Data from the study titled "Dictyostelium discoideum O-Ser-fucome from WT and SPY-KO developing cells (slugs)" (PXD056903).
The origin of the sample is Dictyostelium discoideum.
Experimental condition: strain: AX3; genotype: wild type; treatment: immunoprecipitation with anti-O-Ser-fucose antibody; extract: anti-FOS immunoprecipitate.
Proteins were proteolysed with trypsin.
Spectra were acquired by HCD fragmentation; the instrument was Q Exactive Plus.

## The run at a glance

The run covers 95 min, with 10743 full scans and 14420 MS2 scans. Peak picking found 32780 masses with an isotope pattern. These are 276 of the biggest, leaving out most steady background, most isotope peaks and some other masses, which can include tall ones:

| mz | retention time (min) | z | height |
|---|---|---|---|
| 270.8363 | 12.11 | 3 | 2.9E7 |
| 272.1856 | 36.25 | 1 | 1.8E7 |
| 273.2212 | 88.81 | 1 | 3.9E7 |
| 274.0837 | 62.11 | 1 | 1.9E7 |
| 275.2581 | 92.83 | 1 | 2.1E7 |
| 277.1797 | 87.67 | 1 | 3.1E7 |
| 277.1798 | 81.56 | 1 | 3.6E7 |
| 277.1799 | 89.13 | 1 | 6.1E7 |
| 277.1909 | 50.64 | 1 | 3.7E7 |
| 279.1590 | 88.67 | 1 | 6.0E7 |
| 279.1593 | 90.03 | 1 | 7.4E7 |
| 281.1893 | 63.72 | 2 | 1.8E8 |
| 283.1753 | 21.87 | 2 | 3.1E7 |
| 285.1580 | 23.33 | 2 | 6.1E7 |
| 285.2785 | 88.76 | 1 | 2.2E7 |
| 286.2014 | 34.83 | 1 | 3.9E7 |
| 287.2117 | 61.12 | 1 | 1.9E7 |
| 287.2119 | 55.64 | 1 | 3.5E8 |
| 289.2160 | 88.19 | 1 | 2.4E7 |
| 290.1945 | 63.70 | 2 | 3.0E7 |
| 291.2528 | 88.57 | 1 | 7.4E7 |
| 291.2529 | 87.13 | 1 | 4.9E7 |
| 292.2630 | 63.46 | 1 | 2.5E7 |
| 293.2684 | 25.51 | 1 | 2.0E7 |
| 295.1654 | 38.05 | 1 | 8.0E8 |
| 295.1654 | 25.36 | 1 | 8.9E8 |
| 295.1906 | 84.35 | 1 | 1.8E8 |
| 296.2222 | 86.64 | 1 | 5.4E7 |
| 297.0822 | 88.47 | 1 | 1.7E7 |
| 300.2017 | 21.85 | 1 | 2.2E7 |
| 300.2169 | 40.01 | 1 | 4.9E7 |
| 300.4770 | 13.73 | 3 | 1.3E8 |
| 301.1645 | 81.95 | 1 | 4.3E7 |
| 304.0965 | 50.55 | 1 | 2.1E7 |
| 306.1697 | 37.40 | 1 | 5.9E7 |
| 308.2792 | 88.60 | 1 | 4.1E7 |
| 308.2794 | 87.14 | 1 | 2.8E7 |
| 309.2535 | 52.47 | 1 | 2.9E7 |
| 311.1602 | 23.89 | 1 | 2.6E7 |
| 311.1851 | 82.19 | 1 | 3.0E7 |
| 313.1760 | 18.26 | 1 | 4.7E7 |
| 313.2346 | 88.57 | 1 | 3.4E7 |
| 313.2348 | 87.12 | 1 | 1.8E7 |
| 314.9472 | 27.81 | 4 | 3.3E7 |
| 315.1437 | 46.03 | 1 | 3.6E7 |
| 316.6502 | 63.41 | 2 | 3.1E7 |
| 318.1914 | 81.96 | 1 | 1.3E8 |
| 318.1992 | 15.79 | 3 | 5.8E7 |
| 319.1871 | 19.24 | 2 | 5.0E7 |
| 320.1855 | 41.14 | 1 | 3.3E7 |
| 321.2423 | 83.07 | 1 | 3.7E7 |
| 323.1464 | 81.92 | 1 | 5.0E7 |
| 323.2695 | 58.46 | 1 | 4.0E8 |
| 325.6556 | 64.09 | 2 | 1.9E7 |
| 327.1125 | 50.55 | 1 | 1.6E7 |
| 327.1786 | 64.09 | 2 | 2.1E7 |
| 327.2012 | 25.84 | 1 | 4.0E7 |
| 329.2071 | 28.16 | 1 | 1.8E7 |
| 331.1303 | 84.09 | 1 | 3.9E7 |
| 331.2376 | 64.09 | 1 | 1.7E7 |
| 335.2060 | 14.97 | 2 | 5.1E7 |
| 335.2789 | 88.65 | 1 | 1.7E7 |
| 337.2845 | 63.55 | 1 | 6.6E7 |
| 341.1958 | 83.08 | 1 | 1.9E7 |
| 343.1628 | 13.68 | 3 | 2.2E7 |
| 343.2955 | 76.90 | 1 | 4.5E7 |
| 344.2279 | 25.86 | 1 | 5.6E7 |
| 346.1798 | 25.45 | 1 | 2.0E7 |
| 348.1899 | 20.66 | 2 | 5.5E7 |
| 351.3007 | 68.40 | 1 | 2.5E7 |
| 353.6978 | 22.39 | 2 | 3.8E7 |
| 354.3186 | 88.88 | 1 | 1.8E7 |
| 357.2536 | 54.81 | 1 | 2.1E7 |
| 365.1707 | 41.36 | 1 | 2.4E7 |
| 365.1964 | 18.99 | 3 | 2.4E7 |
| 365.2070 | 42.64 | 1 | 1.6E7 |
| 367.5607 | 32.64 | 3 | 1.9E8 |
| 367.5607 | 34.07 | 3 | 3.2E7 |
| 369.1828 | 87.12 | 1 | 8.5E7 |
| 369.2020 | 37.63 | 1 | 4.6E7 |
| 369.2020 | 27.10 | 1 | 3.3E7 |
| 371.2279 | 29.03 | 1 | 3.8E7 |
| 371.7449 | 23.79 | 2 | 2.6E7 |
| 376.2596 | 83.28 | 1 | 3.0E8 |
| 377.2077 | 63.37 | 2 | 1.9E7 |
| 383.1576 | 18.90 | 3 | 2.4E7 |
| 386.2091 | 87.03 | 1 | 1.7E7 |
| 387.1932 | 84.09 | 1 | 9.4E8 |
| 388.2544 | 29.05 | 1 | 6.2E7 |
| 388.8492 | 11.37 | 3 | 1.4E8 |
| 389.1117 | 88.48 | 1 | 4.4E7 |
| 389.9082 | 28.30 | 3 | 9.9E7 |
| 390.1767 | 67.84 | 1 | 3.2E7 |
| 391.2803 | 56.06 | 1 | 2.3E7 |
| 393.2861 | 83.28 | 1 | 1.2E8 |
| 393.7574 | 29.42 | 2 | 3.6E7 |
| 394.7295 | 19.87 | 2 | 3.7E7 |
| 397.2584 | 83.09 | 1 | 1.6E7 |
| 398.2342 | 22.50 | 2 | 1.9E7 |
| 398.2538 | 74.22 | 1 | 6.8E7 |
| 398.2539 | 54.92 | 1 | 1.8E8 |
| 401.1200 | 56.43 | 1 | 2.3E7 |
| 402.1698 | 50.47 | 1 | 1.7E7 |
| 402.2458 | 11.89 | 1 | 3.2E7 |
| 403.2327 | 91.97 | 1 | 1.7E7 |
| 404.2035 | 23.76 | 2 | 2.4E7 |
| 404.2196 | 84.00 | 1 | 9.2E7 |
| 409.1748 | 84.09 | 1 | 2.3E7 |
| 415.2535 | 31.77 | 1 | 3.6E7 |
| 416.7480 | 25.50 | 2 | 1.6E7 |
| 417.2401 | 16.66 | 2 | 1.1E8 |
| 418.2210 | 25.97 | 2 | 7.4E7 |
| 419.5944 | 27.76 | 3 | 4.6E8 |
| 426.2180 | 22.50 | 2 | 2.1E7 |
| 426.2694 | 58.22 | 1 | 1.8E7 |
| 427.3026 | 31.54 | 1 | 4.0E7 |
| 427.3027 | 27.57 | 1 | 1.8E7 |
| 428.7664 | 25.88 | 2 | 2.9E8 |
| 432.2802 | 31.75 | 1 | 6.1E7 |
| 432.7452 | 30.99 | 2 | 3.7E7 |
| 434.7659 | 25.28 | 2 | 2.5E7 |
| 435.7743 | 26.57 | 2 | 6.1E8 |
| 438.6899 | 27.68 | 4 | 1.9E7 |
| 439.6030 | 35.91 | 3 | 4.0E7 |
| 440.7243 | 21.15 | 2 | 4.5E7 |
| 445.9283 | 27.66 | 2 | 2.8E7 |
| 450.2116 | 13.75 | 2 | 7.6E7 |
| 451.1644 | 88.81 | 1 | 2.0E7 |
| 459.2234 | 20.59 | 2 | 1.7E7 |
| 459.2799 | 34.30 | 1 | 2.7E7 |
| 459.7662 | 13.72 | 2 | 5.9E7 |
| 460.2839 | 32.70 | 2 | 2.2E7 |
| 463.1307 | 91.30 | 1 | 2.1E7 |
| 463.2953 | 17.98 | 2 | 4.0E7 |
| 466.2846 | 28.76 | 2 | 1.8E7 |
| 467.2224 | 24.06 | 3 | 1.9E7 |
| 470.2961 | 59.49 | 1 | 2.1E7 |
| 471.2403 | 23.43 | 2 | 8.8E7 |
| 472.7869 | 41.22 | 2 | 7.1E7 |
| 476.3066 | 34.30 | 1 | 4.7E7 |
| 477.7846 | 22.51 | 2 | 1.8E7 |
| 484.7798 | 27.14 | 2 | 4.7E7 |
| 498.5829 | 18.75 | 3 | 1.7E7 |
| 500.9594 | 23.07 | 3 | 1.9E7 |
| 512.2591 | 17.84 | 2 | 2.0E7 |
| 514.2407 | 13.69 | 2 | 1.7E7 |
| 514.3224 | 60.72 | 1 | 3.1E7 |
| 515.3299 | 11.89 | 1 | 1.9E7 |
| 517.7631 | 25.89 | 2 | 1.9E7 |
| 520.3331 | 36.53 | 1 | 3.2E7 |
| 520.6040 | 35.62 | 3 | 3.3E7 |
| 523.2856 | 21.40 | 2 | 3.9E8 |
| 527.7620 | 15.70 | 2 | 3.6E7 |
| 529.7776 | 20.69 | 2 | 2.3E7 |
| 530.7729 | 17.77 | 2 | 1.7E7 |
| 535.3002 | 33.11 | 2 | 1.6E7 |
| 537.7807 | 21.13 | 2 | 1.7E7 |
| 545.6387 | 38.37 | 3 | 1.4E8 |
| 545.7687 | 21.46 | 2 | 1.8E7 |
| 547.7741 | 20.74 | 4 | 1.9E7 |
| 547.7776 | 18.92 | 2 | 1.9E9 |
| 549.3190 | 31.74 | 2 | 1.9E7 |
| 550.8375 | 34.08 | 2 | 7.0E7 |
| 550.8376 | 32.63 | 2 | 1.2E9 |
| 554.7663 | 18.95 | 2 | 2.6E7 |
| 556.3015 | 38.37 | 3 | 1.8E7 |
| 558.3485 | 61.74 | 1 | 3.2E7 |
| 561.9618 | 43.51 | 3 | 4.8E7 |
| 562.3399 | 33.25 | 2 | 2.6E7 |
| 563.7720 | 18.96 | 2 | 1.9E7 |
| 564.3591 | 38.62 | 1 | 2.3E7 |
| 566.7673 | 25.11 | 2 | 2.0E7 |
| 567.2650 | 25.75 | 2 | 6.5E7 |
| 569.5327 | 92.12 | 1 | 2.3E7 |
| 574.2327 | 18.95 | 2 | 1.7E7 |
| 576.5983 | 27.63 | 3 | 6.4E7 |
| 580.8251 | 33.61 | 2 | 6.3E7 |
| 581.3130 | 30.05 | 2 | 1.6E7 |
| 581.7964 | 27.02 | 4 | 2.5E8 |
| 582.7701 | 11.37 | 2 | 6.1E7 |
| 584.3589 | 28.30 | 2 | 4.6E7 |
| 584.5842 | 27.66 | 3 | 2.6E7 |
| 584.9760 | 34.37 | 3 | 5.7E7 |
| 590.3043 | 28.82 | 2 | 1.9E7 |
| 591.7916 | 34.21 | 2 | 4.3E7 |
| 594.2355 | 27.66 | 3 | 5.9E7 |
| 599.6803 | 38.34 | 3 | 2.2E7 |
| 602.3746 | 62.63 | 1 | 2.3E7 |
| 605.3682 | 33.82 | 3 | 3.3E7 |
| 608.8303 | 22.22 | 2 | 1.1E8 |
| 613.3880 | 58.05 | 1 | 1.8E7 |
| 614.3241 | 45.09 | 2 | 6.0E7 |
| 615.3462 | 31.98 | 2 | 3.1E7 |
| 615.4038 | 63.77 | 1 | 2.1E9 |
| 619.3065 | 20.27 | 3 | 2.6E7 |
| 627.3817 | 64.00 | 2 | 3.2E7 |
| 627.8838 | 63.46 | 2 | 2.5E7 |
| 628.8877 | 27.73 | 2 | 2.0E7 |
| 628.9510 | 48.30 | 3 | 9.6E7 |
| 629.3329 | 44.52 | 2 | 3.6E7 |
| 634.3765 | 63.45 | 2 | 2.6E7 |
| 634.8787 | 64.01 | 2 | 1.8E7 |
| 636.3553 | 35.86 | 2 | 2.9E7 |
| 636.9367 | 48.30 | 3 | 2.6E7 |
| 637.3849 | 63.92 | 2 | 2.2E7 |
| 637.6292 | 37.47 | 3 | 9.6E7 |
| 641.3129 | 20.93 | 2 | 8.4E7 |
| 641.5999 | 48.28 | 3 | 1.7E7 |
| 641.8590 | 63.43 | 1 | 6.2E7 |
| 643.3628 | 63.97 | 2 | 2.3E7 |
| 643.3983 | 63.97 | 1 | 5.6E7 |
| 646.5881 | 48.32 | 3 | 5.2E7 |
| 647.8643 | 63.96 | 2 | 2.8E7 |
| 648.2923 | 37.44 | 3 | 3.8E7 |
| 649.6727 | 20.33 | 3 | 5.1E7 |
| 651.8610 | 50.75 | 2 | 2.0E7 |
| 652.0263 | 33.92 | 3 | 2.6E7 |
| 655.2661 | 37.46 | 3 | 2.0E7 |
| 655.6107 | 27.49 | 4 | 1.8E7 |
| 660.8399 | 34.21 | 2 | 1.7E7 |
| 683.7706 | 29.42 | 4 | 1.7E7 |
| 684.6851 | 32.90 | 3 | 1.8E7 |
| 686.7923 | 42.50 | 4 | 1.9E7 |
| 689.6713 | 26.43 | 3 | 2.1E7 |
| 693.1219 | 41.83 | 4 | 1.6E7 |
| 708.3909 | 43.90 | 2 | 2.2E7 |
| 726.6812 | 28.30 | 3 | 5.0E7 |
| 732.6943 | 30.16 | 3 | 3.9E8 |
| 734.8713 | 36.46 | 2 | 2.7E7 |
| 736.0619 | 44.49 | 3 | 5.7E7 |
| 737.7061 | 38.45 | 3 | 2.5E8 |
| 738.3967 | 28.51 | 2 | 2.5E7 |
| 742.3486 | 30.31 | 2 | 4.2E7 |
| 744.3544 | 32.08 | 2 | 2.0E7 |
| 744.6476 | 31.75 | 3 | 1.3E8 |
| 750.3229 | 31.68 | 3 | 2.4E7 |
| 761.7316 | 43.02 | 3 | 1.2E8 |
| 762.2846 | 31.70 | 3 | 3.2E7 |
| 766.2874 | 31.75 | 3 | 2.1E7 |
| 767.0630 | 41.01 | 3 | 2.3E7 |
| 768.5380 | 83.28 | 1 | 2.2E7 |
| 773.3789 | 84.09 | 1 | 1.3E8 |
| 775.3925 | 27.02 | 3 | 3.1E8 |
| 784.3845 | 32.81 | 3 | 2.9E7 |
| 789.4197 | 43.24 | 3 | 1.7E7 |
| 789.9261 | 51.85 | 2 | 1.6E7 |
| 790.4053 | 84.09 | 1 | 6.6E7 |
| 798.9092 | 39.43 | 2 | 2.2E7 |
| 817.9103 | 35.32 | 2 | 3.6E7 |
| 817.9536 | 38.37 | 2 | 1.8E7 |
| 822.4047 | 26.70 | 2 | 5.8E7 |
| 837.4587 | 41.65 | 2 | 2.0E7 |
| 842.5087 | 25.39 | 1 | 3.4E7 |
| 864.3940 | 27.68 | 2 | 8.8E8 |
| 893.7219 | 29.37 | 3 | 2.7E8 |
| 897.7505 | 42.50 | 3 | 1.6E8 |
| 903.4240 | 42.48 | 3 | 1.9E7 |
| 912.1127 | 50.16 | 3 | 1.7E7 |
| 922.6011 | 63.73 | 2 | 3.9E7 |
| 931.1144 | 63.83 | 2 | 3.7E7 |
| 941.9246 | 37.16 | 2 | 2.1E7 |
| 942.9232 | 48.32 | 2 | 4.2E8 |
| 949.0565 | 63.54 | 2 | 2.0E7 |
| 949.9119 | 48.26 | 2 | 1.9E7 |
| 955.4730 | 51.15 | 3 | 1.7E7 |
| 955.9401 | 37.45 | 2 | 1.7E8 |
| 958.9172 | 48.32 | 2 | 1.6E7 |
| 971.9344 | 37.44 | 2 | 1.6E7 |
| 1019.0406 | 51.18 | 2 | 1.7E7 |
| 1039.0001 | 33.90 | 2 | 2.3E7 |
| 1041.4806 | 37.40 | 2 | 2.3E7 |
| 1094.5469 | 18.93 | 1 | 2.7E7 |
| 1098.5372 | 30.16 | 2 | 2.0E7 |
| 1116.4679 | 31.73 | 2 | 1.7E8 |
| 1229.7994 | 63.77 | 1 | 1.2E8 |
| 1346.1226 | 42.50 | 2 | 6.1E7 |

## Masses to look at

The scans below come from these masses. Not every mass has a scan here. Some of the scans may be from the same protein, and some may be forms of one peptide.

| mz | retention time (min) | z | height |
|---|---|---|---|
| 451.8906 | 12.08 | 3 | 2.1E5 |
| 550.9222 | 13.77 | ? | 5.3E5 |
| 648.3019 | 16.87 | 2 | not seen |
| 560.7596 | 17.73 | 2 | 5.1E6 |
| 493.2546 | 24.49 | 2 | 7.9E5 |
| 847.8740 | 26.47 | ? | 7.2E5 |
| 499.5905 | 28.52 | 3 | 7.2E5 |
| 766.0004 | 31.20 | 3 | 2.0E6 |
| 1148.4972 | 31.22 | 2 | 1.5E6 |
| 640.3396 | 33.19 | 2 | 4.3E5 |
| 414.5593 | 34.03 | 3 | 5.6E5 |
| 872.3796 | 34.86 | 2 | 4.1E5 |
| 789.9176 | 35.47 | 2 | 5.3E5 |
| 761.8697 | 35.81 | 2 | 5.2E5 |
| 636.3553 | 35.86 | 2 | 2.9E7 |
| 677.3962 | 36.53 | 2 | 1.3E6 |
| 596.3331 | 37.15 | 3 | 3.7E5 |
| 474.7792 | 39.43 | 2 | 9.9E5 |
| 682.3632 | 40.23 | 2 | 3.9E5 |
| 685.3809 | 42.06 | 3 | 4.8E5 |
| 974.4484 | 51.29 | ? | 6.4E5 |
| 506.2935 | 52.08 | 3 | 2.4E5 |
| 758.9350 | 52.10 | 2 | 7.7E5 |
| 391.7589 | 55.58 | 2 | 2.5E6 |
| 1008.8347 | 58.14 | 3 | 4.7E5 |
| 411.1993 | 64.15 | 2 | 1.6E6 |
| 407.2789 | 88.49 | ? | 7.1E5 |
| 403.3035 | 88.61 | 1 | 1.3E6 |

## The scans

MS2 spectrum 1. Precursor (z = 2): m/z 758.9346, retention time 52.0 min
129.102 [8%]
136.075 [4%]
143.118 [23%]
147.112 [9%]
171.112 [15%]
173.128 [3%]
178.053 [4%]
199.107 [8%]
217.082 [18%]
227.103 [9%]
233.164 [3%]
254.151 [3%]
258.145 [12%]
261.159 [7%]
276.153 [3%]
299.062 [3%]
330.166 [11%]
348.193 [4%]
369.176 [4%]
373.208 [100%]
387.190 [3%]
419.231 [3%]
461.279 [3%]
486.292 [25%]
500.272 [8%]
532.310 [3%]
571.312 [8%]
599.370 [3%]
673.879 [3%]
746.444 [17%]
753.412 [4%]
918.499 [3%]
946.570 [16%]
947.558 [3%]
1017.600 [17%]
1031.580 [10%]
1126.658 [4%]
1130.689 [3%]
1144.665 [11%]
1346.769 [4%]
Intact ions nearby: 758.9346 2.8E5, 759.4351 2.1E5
Plausible peptides:
1. AVSELASLFIIPEK [0.99]
Annotated peaks:
  147.112 y1
  276.153 y2
  373.208 y3
  486.292 y4
  599.370 y5
  746.444 y6
  946.570 y8
  1017.600 y9
  1130.689 y10
  1346.769 y12
  673.879 y12^2
  171.112 b2
  258.145 b3
  387.190 b4
  500.272 b5
  571.312 b6
  918.499 b9
  1031.580 b10
  1144.665 b11
  129.102 y1-H2O
  369.176 b4-H2O
  753.412 b8-H2O
  1126.658 b11-H2O
  143.118 a2
  199.107 internal PE-CO
  217.082 internal SE
  227.103 internal PE
  233.164 internal LF-CO
  261.159 internal LF
  330.166 internal SEL
  348.193 internal SLF
  419.231 internal ASLF
  461.279 internal SLFI

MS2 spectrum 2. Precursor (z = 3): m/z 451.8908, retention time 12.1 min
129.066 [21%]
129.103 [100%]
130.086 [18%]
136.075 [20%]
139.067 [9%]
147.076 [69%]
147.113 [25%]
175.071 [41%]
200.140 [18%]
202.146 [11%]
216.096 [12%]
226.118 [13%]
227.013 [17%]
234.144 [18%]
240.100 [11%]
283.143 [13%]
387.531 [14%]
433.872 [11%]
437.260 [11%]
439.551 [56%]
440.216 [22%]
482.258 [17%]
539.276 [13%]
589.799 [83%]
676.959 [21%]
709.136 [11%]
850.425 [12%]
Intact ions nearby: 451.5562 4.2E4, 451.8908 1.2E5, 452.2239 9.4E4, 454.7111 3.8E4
Plausible peptides:
1. SSTNIDNHHLSK selected as M+1 [0.99]
Annotated peaks:
  147.113 y1
  234.144 y2
  850.425 y7
  482.258 y8^2
  539.276 y9^2
  589.799 y10^2
  175.071 b2
  129.103 y1-H2O
  130.086 y1-NH3
  147.076 a2
  216.096 internal TN

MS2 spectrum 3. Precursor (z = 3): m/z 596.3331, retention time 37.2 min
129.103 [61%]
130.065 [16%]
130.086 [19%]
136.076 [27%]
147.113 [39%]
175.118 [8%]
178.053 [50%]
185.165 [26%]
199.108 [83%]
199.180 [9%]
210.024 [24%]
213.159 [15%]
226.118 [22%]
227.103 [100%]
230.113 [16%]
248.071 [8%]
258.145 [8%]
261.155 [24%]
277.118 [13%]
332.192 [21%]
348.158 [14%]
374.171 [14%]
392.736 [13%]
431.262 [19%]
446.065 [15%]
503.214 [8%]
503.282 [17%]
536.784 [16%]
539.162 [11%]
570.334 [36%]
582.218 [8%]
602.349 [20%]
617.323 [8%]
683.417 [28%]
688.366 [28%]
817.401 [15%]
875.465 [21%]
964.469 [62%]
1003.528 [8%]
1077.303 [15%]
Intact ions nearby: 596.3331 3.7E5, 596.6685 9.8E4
Plausible peptides:
1. RAITQLTQC(cam)IVDLQK [0.99]
Annotated peaks:
  147.113 y1
  503.282 y4
  602.349 y5
  875.465 y7
  1003.528 y8
  570.334 b5
  683.417 b6
  392.736 b7^2
  536.784 b9^2
  129.103 y1-H2O
  130.086 y1-NH3
  258.145 y2-NH3

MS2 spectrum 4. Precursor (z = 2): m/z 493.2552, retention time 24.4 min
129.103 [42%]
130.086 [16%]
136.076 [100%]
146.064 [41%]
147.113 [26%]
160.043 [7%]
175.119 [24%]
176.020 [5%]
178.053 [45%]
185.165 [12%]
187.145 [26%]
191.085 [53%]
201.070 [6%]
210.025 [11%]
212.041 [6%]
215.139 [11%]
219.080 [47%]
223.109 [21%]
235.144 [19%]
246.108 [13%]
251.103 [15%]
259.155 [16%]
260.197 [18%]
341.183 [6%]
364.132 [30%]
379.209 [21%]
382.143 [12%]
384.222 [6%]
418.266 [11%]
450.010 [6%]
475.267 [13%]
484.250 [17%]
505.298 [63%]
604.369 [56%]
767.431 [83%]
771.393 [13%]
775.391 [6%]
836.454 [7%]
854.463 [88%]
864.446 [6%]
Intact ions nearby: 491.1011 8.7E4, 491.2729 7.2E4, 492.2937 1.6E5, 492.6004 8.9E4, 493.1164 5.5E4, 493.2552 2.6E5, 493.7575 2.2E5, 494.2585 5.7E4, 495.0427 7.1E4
Plausible peptides:
1. MSYVSGTIK [0.99]
Annotated peaks:
  147.113 y1
  260.197 y2
  418.266 y4
  505.298 y5
  604.369 y6
  767.431 y7
  384.222 y7^2
  854.463 y8
  219.080 b2
  382.143 b3
  129.103 y1-H2O
  130.086 y1-NH3
  836.454 y8-H2O
  201.070 b2-H2O
  364.132 b3-H2O
  191.085 a2
  484.250 prec-H2O^2
  187.145 internal TI-CO
  215.139 internal TI
  223.109 internal SY-CO
  246.108 internal SGT
  251.103 internal SY
  136.076 Y immonium

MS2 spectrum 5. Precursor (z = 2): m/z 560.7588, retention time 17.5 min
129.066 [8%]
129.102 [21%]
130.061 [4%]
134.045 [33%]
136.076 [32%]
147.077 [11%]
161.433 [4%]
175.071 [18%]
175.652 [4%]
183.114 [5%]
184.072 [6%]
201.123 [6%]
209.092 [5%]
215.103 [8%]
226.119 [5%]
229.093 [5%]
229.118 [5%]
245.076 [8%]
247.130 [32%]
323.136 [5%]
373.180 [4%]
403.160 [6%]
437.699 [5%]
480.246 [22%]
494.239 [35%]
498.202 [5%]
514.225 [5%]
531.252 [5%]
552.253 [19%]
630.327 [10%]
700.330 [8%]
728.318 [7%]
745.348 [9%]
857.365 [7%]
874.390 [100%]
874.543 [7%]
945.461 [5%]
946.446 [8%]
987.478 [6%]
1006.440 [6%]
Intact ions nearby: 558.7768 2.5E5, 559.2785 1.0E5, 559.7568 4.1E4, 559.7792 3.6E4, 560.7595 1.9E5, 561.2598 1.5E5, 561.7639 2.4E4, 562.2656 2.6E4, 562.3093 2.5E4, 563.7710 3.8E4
Plausible peptides:
1. SSNNKVDELD [0.99]
Annotated peaks:
  134.045 y1
  247.130 y2
  946.446 y8
  175.071 b2
  403.160 b4
  531.252 b5
  630.327 b6
  745.348 b7
  373.180 b7^2
  874.390 b8
  437.699 b8^2
  987.478 b9
  494.239 b9^2
  229.118 y2-H2O
  514.225 b5-NH3
  728.318 b7-NH3
  857.365 b8-NH3
  147.077 a2
  552.253 prec-NH3^2
  215.103 internal VD
  229.093 internal NN
  245.076 internal DE

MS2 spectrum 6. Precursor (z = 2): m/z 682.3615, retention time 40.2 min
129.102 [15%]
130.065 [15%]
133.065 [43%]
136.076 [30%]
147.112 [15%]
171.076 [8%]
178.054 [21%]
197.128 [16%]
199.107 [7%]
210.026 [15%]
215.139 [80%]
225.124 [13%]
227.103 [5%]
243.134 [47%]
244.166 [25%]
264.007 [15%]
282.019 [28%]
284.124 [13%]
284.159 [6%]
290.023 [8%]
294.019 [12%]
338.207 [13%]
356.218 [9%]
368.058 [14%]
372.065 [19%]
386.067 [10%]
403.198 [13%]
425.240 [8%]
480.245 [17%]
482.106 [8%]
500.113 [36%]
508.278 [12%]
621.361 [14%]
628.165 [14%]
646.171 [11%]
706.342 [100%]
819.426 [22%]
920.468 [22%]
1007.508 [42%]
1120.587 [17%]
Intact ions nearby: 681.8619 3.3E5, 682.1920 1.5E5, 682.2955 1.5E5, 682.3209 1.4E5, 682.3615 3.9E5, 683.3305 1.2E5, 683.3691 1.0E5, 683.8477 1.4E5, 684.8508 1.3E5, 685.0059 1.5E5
Plausible peptides:
1. ELLSTLPEGFEK selected as M+1 [0.99]
Annotated peaks:
  147.112 y1
  480.245 y4
  706.342 y6
  819.426 y7
  920.468 y8
  1007.508 y9
  1120.587 y10
  243.134 b2
  356.218 b3
  129.102 y1-H2O
  225.124 b2-H2O
  338.207 b3-H2O
  425.240 b4-H2O
  215.139 a2
  199.107 internal PE-CO
  227.103 internal PE
  284.124 internal PEG

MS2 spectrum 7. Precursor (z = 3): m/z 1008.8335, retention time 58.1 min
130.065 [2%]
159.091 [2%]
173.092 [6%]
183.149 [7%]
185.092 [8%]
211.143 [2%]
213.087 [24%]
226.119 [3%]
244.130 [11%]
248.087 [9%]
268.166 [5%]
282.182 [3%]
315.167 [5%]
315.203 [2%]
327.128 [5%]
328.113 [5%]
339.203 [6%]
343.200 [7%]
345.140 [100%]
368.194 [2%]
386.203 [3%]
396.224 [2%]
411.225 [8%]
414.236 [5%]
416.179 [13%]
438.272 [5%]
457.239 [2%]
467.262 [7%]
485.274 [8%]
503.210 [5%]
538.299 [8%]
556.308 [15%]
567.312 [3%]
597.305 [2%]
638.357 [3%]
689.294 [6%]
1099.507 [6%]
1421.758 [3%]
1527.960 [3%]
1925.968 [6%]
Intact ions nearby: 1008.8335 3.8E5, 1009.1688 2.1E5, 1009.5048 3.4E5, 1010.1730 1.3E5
Plausible peptides:
1. TAAVAAAPVAAVEAVEFTQQPIAEWSAPDN [0.90]
Annotated peaks:
  248.087 y2
  345.140 y3
  416.179 y4
  503.210 y5
  689.294 y6
  1099.507 y10
  173.092 b2
  244.130 b3
  343.200 b4
  414.236 b5
  485.274 b6
  556.308 b7
  1421.758 b16
  327.128 y3-H2O
  328.113 y3-NH3
  226.119 b3-H2O
  396.224 b5-H2O
  467.262 b6-H2O
  538.299 b7-H2O
  315.203 a4
  183.149 internal PI-CO
  185.092 internal PD-CO
  211.143 internal PI
  213.087 internal PD
  268.166 internal APV
  282.182 internal PIA
  339.203 internal QPI
  411.225 internal PIAE
  438.272 internal PVAAV
  567.312 internal PVAAVE
  597.305 internal PIAEW
  159.091 W immonium

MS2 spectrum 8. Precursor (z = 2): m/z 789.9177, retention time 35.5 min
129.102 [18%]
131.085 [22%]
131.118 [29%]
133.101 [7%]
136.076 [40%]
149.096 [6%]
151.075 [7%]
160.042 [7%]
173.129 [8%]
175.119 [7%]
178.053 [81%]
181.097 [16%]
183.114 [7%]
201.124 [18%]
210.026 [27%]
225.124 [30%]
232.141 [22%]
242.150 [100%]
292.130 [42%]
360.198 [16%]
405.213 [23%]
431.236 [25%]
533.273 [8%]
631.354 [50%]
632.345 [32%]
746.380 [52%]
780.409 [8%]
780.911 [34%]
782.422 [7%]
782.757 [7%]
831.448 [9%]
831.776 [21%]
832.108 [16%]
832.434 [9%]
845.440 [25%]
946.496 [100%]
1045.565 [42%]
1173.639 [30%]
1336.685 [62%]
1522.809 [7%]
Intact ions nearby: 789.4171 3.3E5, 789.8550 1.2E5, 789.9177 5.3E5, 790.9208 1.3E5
Plausible peptides:
1. IQYQVTVDSLAQGR selected as M+1 [0.99]
Annotated peaks:
  175.119 y1
  232.141 y2
  360.198 y3
  431.236 y4
  631.354 y6
  746.380 y7
  845.440 y8
  946.496 y9
  1045.565 y10
  1336.685 y12
  242.150 b2
  405.213 b3
  533.273 b4
  632.345 b5
  225.124 b2-NH3
  780.409 prec-H2O^2
  780.911 prec-NH3^2
  173.129 internal VT-CO
  183.114 internal VT-H2O
  201.124 internal VT
  292.130 internal QY
  136.076 Y immonium

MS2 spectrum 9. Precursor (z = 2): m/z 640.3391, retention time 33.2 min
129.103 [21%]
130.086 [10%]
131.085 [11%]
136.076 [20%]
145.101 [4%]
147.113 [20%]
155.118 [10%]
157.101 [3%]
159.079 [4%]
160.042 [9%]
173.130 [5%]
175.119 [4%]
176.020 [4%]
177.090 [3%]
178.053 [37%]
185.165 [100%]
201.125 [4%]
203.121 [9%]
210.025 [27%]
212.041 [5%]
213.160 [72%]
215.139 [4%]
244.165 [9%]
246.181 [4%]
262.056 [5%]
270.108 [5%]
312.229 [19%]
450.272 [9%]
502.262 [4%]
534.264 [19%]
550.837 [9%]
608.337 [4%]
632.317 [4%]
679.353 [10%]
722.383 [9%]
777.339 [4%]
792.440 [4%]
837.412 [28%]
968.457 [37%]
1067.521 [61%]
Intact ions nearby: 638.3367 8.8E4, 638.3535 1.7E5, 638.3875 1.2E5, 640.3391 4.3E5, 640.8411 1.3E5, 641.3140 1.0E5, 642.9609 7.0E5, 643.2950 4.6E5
Plausible peptides:
1. VIVMDNGTGFVK [0.99]
Annotated peaks:
  147.113 y1
  246.181 y2
  450.272 y4
  608.337 y6
  722.383 y7
  837.412 y8
  968.457 y9
  1067.521 y10
  534.264 y10^2
  213.160 b2
  312.229 b3
  129.103 y1-H2O
  130.086 y1-NH3
  185.165 a2

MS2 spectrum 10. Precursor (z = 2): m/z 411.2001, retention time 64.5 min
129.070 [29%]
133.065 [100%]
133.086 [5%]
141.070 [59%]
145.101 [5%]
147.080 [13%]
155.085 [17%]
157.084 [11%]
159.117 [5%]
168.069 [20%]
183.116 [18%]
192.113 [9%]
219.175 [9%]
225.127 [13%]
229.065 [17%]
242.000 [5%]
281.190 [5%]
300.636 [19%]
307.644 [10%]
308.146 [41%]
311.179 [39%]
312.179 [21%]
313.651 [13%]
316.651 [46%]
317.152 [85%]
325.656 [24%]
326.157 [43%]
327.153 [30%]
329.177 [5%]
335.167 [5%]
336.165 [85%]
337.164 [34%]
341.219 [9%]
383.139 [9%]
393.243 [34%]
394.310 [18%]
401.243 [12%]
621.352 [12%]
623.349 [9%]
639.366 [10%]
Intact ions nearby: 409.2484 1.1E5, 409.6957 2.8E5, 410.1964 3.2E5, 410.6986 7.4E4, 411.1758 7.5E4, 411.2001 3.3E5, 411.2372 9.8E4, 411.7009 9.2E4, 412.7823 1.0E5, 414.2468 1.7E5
Plausible peptides: unidentified

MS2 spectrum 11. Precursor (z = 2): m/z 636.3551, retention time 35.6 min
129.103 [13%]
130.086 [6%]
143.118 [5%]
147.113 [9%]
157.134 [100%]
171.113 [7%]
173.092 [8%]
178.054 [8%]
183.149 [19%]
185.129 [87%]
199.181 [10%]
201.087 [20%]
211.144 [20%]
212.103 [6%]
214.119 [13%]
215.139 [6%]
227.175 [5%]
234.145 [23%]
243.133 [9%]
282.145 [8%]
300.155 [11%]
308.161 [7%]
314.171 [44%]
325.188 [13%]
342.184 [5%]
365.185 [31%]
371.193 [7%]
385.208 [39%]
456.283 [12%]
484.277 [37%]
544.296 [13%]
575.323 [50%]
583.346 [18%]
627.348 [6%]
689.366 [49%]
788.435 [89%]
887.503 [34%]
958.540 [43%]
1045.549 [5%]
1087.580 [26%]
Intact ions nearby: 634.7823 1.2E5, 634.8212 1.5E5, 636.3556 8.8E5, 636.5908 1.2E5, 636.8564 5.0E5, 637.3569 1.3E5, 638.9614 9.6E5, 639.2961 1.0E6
Plausible peptides:
1. ALEAVVNPIMSK [0.99]
Annotated peaks:
  147.113 y1
  234.145 y2
  365.185 y3
  575.323 y5
  689.366 y6
  788.435 y7
  887.503 y8
  958.540 y9
  1087.580 y10
  544.296 y10^2
  185.129 b2
  314.171 b3
  385.208 b4
  484.277 b5
  583.346 b6
  129.103 y1-H2O
  130.086 y1-NH3
  157.134 a2
  456.283 a5
  627.348 prec-H2O^2
  143.118 internal AV-CO
  171.113 internal AV
  173.092 internal EA-CO
  183.149 internal PI-CO
  201.087 internal EA
  211.144 internal PI
  212.103 internal NP
  214.119 internal VN
  215.139 internal LE-CO
  243.133 internal LE
  282.145 internal EAV-H2O
  300.155 internal EAV
  325.188 internal NPI
  342.184 internal PIM

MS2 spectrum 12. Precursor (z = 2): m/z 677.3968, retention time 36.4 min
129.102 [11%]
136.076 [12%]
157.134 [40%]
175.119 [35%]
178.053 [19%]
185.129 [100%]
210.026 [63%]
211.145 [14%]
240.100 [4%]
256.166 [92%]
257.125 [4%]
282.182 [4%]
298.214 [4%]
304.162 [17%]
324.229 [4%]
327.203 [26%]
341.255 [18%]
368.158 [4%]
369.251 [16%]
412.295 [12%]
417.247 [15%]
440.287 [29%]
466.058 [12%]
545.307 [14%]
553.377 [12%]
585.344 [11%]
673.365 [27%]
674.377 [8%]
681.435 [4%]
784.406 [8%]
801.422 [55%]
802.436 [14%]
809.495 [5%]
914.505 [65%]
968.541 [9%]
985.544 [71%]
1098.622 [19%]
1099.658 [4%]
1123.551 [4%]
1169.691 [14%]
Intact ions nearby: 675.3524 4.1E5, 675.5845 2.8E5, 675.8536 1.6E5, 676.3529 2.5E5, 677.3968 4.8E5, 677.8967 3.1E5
Plausible peptides:
1. LAALALQQQLER [0.99]
Annotated peaks:
  175.119 y1
  304.162 y2
  417.247 y3
  545.307 y4
  673.365 y5
  801.422 y6
  914.505 y7
  985.544 y8
  1098.622 y9
  585.344 y10^2
  185.129 b2
  256.166 b3
  369.251 b4
  440.287 b5
  553.377 b6
  681.435 b7
  809.495 b8
  784.406 y6-NH3
  157.134 a2
  341.255 a4
  412.295 a5
  257.125 internal QQ
  298.214 internal LAL
  327.203 internal AALA

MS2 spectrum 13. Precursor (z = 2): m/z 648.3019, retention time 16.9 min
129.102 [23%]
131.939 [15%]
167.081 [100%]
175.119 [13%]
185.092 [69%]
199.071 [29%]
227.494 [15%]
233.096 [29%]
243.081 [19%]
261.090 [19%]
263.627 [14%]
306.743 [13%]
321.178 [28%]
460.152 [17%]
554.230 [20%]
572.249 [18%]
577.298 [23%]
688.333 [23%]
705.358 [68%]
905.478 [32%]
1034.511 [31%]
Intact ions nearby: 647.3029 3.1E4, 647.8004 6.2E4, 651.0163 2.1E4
Plausible peptides:
1. EMESIQQQSSK selected as M+1 [0.99]
Annotated peaks:
  321.178 y3
  577.298 y5
  705.358 y6
  905.478 y8
  1034.511 y9
  261.090 b2
  129.102 y1-H2O
  688.333 y6-NH3
  243.081 b2-H2O
  572.249 b5-H2O
  233.096 a2

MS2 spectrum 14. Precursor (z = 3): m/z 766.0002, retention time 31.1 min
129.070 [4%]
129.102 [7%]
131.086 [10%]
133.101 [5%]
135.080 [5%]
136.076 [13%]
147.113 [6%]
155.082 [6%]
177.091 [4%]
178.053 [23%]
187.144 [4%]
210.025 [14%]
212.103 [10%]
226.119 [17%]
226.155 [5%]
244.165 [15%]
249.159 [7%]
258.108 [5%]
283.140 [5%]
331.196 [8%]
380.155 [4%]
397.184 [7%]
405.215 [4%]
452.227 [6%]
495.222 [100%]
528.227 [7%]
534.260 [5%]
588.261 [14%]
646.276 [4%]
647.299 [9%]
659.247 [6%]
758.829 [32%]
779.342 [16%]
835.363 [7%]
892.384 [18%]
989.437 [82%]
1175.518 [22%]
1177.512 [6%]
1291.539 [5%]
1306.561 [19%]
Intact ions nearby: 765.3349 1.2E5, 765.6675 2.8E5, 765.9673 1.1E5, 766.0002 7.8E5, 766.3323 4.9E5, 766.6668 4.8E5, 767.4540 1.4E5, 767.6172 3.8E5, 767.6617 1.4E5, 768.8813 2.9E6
Plausible peptides:
1. LYQEGGMPQGGGMPGGMSNDSPK selected as M+1 [0.99]
Annotated peaks:
  147.113 y1
  244.165 y2
  331.196 y3
  647.299 y6
  835.363 y8
  892.384 y9
  989.437 y10
  495.222 y10^2
  1177.512 y12
  1291.539 y14
  646.276 y14^2
  758.829 y16^2
  405.215 b3
  534.260 b4
  779.342 b7
  1175.518 b12
  1306.561 b13
  129.102 y1-H2O
  226.155 y2-H2O
  249.159 a2
  155.082 internal PG
  212.103 internal PGG
  226.119 internal PQ
  258.108 internal QE
  283.140 internal PQG
  397.184 internal PQGGG
  528.227 internal PQGGGM
  136.076 Y immonium

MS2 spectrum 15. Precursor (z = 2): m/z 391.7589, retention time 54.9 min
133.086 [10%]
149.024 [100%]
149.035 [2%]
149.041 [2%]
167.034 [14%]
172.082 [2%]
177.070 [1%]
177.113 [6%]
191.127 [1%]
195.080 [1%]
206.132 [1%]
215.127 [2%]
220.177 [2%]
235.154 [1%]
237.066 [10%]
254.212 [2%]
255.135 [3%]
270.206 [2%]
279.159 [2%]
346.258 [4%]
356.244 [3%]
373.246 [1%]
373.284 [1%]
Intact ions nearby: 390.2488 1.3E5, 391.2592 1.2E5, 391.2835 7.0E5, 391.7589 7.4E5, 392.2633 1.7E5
Plausible peptides: none found

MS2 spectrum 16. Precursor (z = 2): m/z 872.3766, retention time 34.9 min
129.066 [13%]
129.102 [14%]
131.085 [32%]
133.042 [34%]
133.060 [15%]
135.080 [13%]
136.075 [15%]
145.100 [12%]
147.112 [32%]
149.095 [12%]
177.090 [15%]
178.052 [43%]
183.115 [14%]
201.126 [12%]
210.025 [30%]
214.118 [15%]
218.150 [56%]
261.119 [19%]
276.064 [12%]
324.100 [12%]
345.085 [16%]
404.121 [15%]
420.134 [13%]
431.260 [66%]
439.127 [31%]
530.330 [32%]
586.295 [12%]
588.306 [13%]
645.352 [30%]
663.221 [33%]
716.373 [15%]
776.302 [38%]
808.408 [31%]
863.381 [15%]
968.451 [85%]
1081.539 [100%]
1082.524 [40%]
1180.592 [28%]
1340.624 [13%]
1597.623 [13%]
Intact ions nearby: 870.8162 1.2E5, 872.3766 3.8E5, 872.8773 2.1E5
Plausible peptides:
1. GADC(cam)C(cam)VLC(cam)YDVNVAK [0.99]
Annotated peaks:
  147.112 y1
  218.150 y2
  431.260 y4
  530.330 y5
  645.352 y6
  808.408 y7
  968.451 y8
  1081.539 y9
  1180.592 y10
  1340.624 y11
  129.066 b2
  404.121 b4
  663.221 b6
  776.302 b7
  1597.623 b14
  129.102 y1-H2O
  201.126 y2-NH3
  863.381 prec-H2O^2
  214.118 internal VN
  276.064 internal DC(cam)
  324.100 internal C(cam)Y
  420.134 internal C(cam)C(cam)V
  439.127 internal C(cam)YD
  133.042 C(cam) immonium
  136.075 Y immonium

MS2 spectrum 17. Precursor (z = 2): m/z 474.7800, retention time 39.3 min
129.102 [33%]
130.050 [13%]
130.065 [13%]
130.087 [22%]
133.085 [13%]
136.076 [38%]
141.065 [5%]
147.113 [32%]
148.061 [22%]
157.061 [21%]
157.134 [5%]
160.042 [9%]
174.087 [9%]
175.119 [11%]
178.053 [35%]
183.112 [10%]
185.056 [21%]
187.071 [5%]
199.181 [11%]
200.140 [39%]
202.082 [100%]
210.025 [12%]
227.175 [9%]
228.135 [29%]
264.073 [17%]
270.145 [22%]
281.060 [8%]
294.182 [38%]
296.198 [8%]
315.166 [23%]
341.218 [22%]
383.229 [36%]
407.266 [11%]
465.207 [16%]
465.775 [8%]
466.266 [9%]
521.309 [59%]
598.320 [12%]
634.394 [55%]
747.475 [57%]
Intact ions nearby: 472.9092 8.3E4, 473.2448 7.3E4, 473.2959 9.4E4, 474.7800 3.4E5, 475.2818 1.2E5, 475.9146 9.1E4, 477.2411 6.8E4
Plausible peptides:
1. SNLINIFK [0.99]
Annotated peaks:
  147.113 y1
  294.182 y2
  407.266 y3
  521.309 y4
  634.394 y5
  747.475 y6
  202.082 b2
  315.166 b3
  129.102 y1-H2O
  130.087 y1-NH3
  185.056 b2-NH3
  174.087 a2
  465.775 prec-H2O^2
  466.266 prec-NH3^2
  199.181 internal LI-CO
  200.140 internal NL-CO
  227.175 internal LI
  228.135 internal NL
  341.218 internal NLI

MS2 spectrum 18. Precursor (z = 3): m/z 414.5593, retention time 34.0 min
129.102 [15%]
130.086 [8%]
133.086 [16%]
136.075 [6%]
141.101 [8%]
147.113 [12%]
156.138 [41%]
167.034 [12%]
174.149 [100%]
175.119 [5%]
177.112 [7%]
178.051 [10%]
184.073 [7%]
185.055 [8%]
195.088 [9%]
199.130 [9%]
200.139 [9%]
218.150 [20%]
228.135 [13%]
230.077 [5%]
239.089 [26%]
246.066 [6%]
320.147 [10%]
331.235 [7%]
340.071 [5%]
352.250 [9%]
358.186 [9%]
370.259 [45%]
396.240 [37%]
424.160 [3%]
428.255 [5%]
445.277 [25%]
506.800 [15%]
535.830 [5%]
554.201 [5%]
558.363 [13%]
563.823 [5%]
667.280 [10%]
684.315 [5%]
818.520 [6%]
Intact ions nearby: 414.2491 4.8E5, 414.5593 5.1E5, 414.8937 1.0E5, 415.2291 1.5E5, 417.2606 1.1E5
Plausible peptides:
1. DNGHFIINLAK [0.99]
Annotated peaks:
  147.113 y1
  218.150 y2
  331.235 y3
  445.277 y4
  558.363 y5
  818.520 y7
  506.800 y9^2
  563.823 y10^2
  230.077 b2
  424.160 b4
  684.315 b6
  129.102 y1-H2O
  130.086 y1-NH3
  200.139 y2-H2O
  428.255 y4-NH3
  554.201 b5-NH3
  667.280 b6-NH3

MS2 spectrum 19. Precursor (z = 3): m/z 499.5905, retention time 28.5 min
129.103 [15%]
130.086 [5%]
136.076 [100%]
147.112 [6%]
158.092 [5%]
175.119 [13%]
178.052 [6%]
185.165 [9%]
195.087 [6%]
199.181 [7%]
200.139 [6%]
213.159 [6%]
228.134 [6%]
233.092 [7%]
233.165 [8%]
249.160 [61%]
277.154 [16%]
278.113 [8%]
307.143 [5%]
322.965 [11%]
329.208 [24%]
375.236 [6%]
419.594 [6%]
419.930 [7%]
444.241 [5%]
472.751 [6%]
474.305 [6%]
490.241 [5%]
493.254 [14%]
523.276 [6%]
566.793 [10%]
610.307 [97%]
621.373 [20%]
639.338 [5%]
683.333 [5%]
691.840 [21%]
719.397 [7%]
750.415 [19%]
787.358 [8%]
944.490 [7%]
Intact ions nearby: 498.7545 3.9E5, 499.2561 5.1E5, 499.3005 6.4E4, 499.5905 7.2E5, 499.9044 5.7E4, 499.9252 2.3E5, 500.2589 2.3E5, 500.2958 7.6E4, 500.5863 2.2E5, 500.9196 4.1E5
Plausible peptides:
1. LYSSTGHEFVLSR selected as M+1 [0.99]
Annotated peaks:
  175.119 y1
  375.236 y3
  474.305 y4
  621.373 y5
  750.415 y6
  444.241 y7^2
  944.490 y8
  472.751 y8^2
  523.276 y9^2
  566.793 y10^2
  610.307 y11^2
  691.840 y12^2
  277.154 b2
  158.092 y1-NH3
  249.160 a2
  493.254 prec-H2O^3
  185.165 internal VL-CO
  195.087 internal GH
  213.159 internal VL
  136.076 Y immonium

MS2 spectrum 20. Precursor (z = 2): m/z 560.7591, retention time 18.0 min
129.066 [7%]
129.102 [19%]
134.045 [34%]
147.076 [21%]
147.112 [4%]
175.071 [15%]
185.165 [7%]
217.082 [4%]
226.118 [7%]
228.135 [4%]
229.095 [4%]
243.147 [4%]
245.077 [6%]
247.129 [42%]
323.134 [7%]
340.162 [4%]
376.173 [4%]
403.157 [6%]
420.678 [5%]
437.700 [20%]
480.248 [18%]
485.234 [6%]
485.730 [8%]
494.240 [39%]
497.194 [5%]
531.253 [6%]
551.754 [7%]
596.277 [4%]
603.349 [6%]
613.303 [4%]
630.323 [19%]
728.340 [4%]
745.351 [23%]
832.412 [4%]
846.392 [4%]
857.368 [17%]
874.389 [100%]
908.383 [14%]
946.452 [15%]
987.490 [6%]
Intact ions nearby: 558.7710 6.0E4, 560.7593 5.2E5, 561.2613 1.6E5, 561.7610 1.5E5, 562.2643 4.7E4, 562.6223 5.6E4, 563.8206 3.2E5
The same precursor as scan 5. Shared peaks include that scan's b7, b8, b8^2, b9, b9^2, y1, y2 and y8.
Plausible peptides:
1. SSNNKVDELD [0.99]
Annotated peaks:
  134.045 y1
  247.129 y2
  376.173 y3
  832.412 y7
  946.452 y8
  175.071 b2
  403.157 b4
  531.253 b5
  630.323 b6
  745.351 b7
  874.389 b8
  437.700 b8^2
  987.490 b9
  494.240 b9^2
  613.303 b6-NH3
  857.368 b8-NH3
  485.234 b9-H2O^2
  485.730 b9-NH3^2
  147.076 a2
  846.392 a8
  551.754 prec-H2O^2
  217.082 internal DE-CO
  229.095 internal NN
  243.147 internal NK
  245.077 internal DE

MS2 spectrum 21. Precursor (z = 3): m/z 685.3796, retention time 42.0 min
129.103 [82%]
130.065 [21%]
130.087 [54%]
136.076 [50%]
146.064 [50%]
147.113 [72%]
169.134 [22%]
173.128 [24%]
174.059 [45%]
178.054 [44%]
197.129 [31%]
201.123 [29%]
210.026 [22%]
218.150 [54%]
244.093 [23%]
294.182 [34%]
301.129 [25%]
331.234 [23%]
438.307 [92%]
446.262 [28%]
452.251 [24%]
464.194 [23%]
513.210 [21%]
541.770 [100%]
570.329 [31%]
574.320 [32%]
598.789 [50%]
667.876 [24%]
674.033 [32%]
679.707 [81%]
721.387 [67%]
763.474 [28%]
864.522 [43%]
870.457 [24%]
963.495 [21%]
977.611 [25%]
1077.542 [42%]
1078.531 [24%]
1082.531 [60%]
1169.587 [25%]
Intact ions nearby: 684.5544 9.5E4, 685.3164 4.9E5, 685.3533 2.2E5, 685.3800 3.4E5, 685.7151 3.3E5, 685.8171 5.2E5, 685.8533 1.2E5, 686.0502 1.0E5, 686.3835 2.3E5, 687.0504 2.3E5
Plausible peptides:
1. KPVIPLDTLNNQFQDIAK [0.99]
Annotated peaks:
  147.113 y1
  218.150 y2
  331.234 y3
  446.262 y4
  574.320 y5
  721.387 y6
  963.495 y8
  1077.542 y9
  438.307 b4
  763.474 b7
  864.522 b8
  977.611 b9
  129.103 y1-H2O
  130.087 y1-NH3
  201.123 y2-NH3
  679.707 prec-NH3^3
  169.134 internal PV-CO
  197.129 internal PV
  244.093 internal QD

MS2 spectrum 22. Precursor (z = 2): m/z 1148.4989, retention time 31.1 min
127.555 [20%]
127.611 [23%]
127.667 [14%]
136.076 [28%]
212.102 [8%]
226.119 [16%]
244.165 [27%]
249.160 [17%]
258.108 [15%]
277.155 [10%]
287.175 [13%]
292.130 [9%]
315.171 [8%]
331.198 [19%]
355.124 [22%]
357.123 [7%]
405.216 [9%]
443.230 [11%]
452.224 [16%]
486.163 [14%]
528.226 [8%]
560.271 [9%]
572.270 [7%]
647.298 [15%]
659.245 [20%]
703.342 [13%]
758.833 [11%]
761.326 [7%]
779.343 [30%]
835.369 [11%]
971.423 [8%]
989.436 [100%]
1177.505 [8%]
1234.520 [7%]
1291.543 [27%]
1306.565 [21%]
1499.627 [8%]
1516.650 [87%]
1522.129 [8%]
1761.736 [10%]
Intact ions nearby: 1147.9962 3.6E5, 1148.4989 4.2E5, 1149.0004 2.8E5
Plausible peptides:
1. LYQEGGMPQGGGMPGGMSNDSPK selected as M+1 [0.99]
Annotated peaks:
  244.165 y2
  331.198 y3
  560.271 y5
  647.298 y6
  835.369 y8
  989.436 y10
  1177.505 y12
  1234.520 y13
  1291.543 y14
  1516.650 y16
  758.833 y16^2
  1761.736 y19
  277.155 b2
  405.216 b3
  779.343 b7
  1306.565 b13
  971.423 y10-H2O
  761.326 b7-H2O
  1499.627 b16-H2O
  249.160 a2
  212.102 internal PGG
  226.119 internal PQ
  258.108 internal QE
  292.130 internal YQ
  528.226 internal PQGGGM
  136.076 Y immonium

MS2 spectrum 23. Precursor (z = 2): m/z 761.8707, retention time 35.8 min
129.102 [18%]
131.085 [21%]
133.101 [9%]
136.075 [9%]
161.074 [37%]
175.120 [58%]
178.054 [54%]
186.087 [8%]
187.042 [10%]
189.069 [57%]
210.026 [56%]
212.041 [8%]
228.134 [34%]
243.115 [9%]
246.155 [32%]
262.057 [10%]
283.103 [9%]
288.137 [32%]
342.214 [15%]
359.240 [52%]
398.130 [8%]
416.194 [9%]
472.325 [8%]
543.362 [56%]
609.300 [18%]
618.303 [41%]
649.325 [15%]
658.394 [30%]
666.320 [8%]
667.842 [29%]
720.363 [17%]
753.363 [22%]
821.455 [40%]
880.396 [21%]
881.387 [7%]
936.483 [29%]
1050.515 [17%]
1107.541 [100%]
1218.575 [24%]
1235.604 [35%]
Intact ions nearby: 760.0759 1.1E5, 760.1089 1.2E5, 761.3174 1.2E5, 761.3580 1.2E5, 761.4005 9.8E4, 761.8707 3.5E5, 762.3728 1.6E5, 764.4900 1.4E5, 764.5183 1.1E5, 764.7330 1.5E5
Plausible peptides:
1. GMVQGNDYDAILAR [0.99]
Annotated peaks:
  175.120 y1
  246.155 y2
  359.240 y3
  472.325 y4
  543.362 y5
  658.394 y6
  821.455 y7
  936.483 y8
  1050.515 y9
  1107.541 y10
  1235.604 y11
  618.303 y11^2
  667.842 y12^2
  189.069 b2
  288.137 b3
  416.194 b4
  342.214 y3-NH3
  1218.575 y11-NH3
  609.300 y11-H2O^2
  161.074 a2
  753.363 prec-NH3^2
  186.087 internal QG
  228.134 internal VQ
  136.075 Y immonium

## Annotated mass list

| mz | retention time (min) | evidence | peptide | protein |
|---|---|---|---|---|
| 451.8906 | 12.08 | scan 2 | SSTNIDNHHLSK selected as M+1 | Mitofilin (Q55BP9) |
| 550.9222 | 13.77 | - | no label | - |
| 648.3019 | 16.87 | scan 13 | EMESIQQQSSK selected as M+1 | Mitofilin (Q55BP9) |
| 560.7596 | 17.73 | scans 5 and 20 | SSNNKVDELD | hspB |
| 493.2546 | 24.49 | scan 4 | MSYVSGTIK | tceb1 |
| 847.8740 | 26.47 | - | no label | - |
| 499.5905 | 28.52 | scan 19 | LYSSTGHEFVLSR selected as M+1 | tceb1 |
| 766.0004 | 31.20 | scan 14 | LYQEGGMPQGGGMPGGMSNDSPK selected as M+1 | hspB |
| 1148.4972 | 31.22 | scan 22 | LYQEGGMPQGGGMPGGMSNDSPK selected as M+1 | hspB |
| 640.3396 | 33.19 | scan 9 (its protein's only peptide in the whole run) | VIVMDNGTGFVK | arpB (rests on one peptide) |
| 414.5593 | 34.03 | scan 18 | DNGHFIINLAK | rpsA |
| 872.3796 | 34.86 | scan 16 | GADC(cam)C(cam)VLC(cam)YDVNVAK | rab7A |
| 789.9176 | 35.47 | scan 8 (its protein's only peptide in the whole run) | IQYQVTVDSLAQGR selected as M+1 | Uncharacterized protein (Q54D96) (rests on one peptide) |
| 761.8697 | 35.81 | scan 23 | GMVQGNDYDAILAR | Mitofilin (Q55BP9) |
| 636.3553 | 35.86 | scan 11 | ALEAVVNPIMSK | hspB |
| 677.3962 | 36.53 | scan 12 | LAALALQQQLER | Transmembrane protein (Q1ZXL5) |
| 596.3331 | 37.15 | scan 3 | RAITQLTQC(cam)IVDLQK | Mitofilin (Q55BP9) |
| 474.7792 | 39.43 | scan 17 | SNLINIFK | Mitofilin (Q55BP9) |
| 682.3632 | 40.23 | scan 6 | ELLSTLPEGFEK selected as M+1 | Mitofilin (Q55BP9) |
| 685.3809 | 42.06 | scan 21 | KPVIPLDTLNNQFQDIAK | Mitofilin (Q55BP9) |
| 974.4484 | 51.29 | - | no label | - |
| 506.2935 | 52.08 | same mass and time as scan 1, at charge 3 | AVSELASLFIIPEK | Mitofilin (Q55BP9) |
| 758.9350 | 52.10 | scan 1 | AVSELASLFIIPEK | Mitofilin (Q55BP9) |
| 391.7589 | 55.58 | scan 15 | no label | - |
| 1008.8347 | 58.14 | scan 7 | TAAVAAAPVAAVEAVEFTQQPIAEWSAPDN | rpsA |
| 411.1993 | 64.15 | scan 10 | no label | - |
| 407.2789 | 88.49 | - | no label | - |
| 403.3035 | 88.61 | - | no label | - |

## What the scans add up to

- Scans 1, 2, 3, 6, 13, 17, 21 and 23: 8 peptides of Mitofilin (DDB_G0270412, Q55BP9). These scans cover residues 434-441, 455-469, 505-534, 553-580 and 596-618 of its 660 residues.
- Scans 4 and 19: 2 peptides of Elongin-C (tceb1, Q54Q05). These scans cover residues 17-29 and 31-39 of its 109 residues.
- Scans 5, 11, 14, 20 and 22: 3 peptides of Heat shock cognate 70 kDa protein 1 (hspB, P36415). These scans cover residues 596-640 of its 640 residues.
- Scans 7 and 18: 2 peptides of Small ribosomal subunit protein uS2 (rpsA, Q55BY1). These scans cover residues 43-53 and 216-245 of its 245 residues.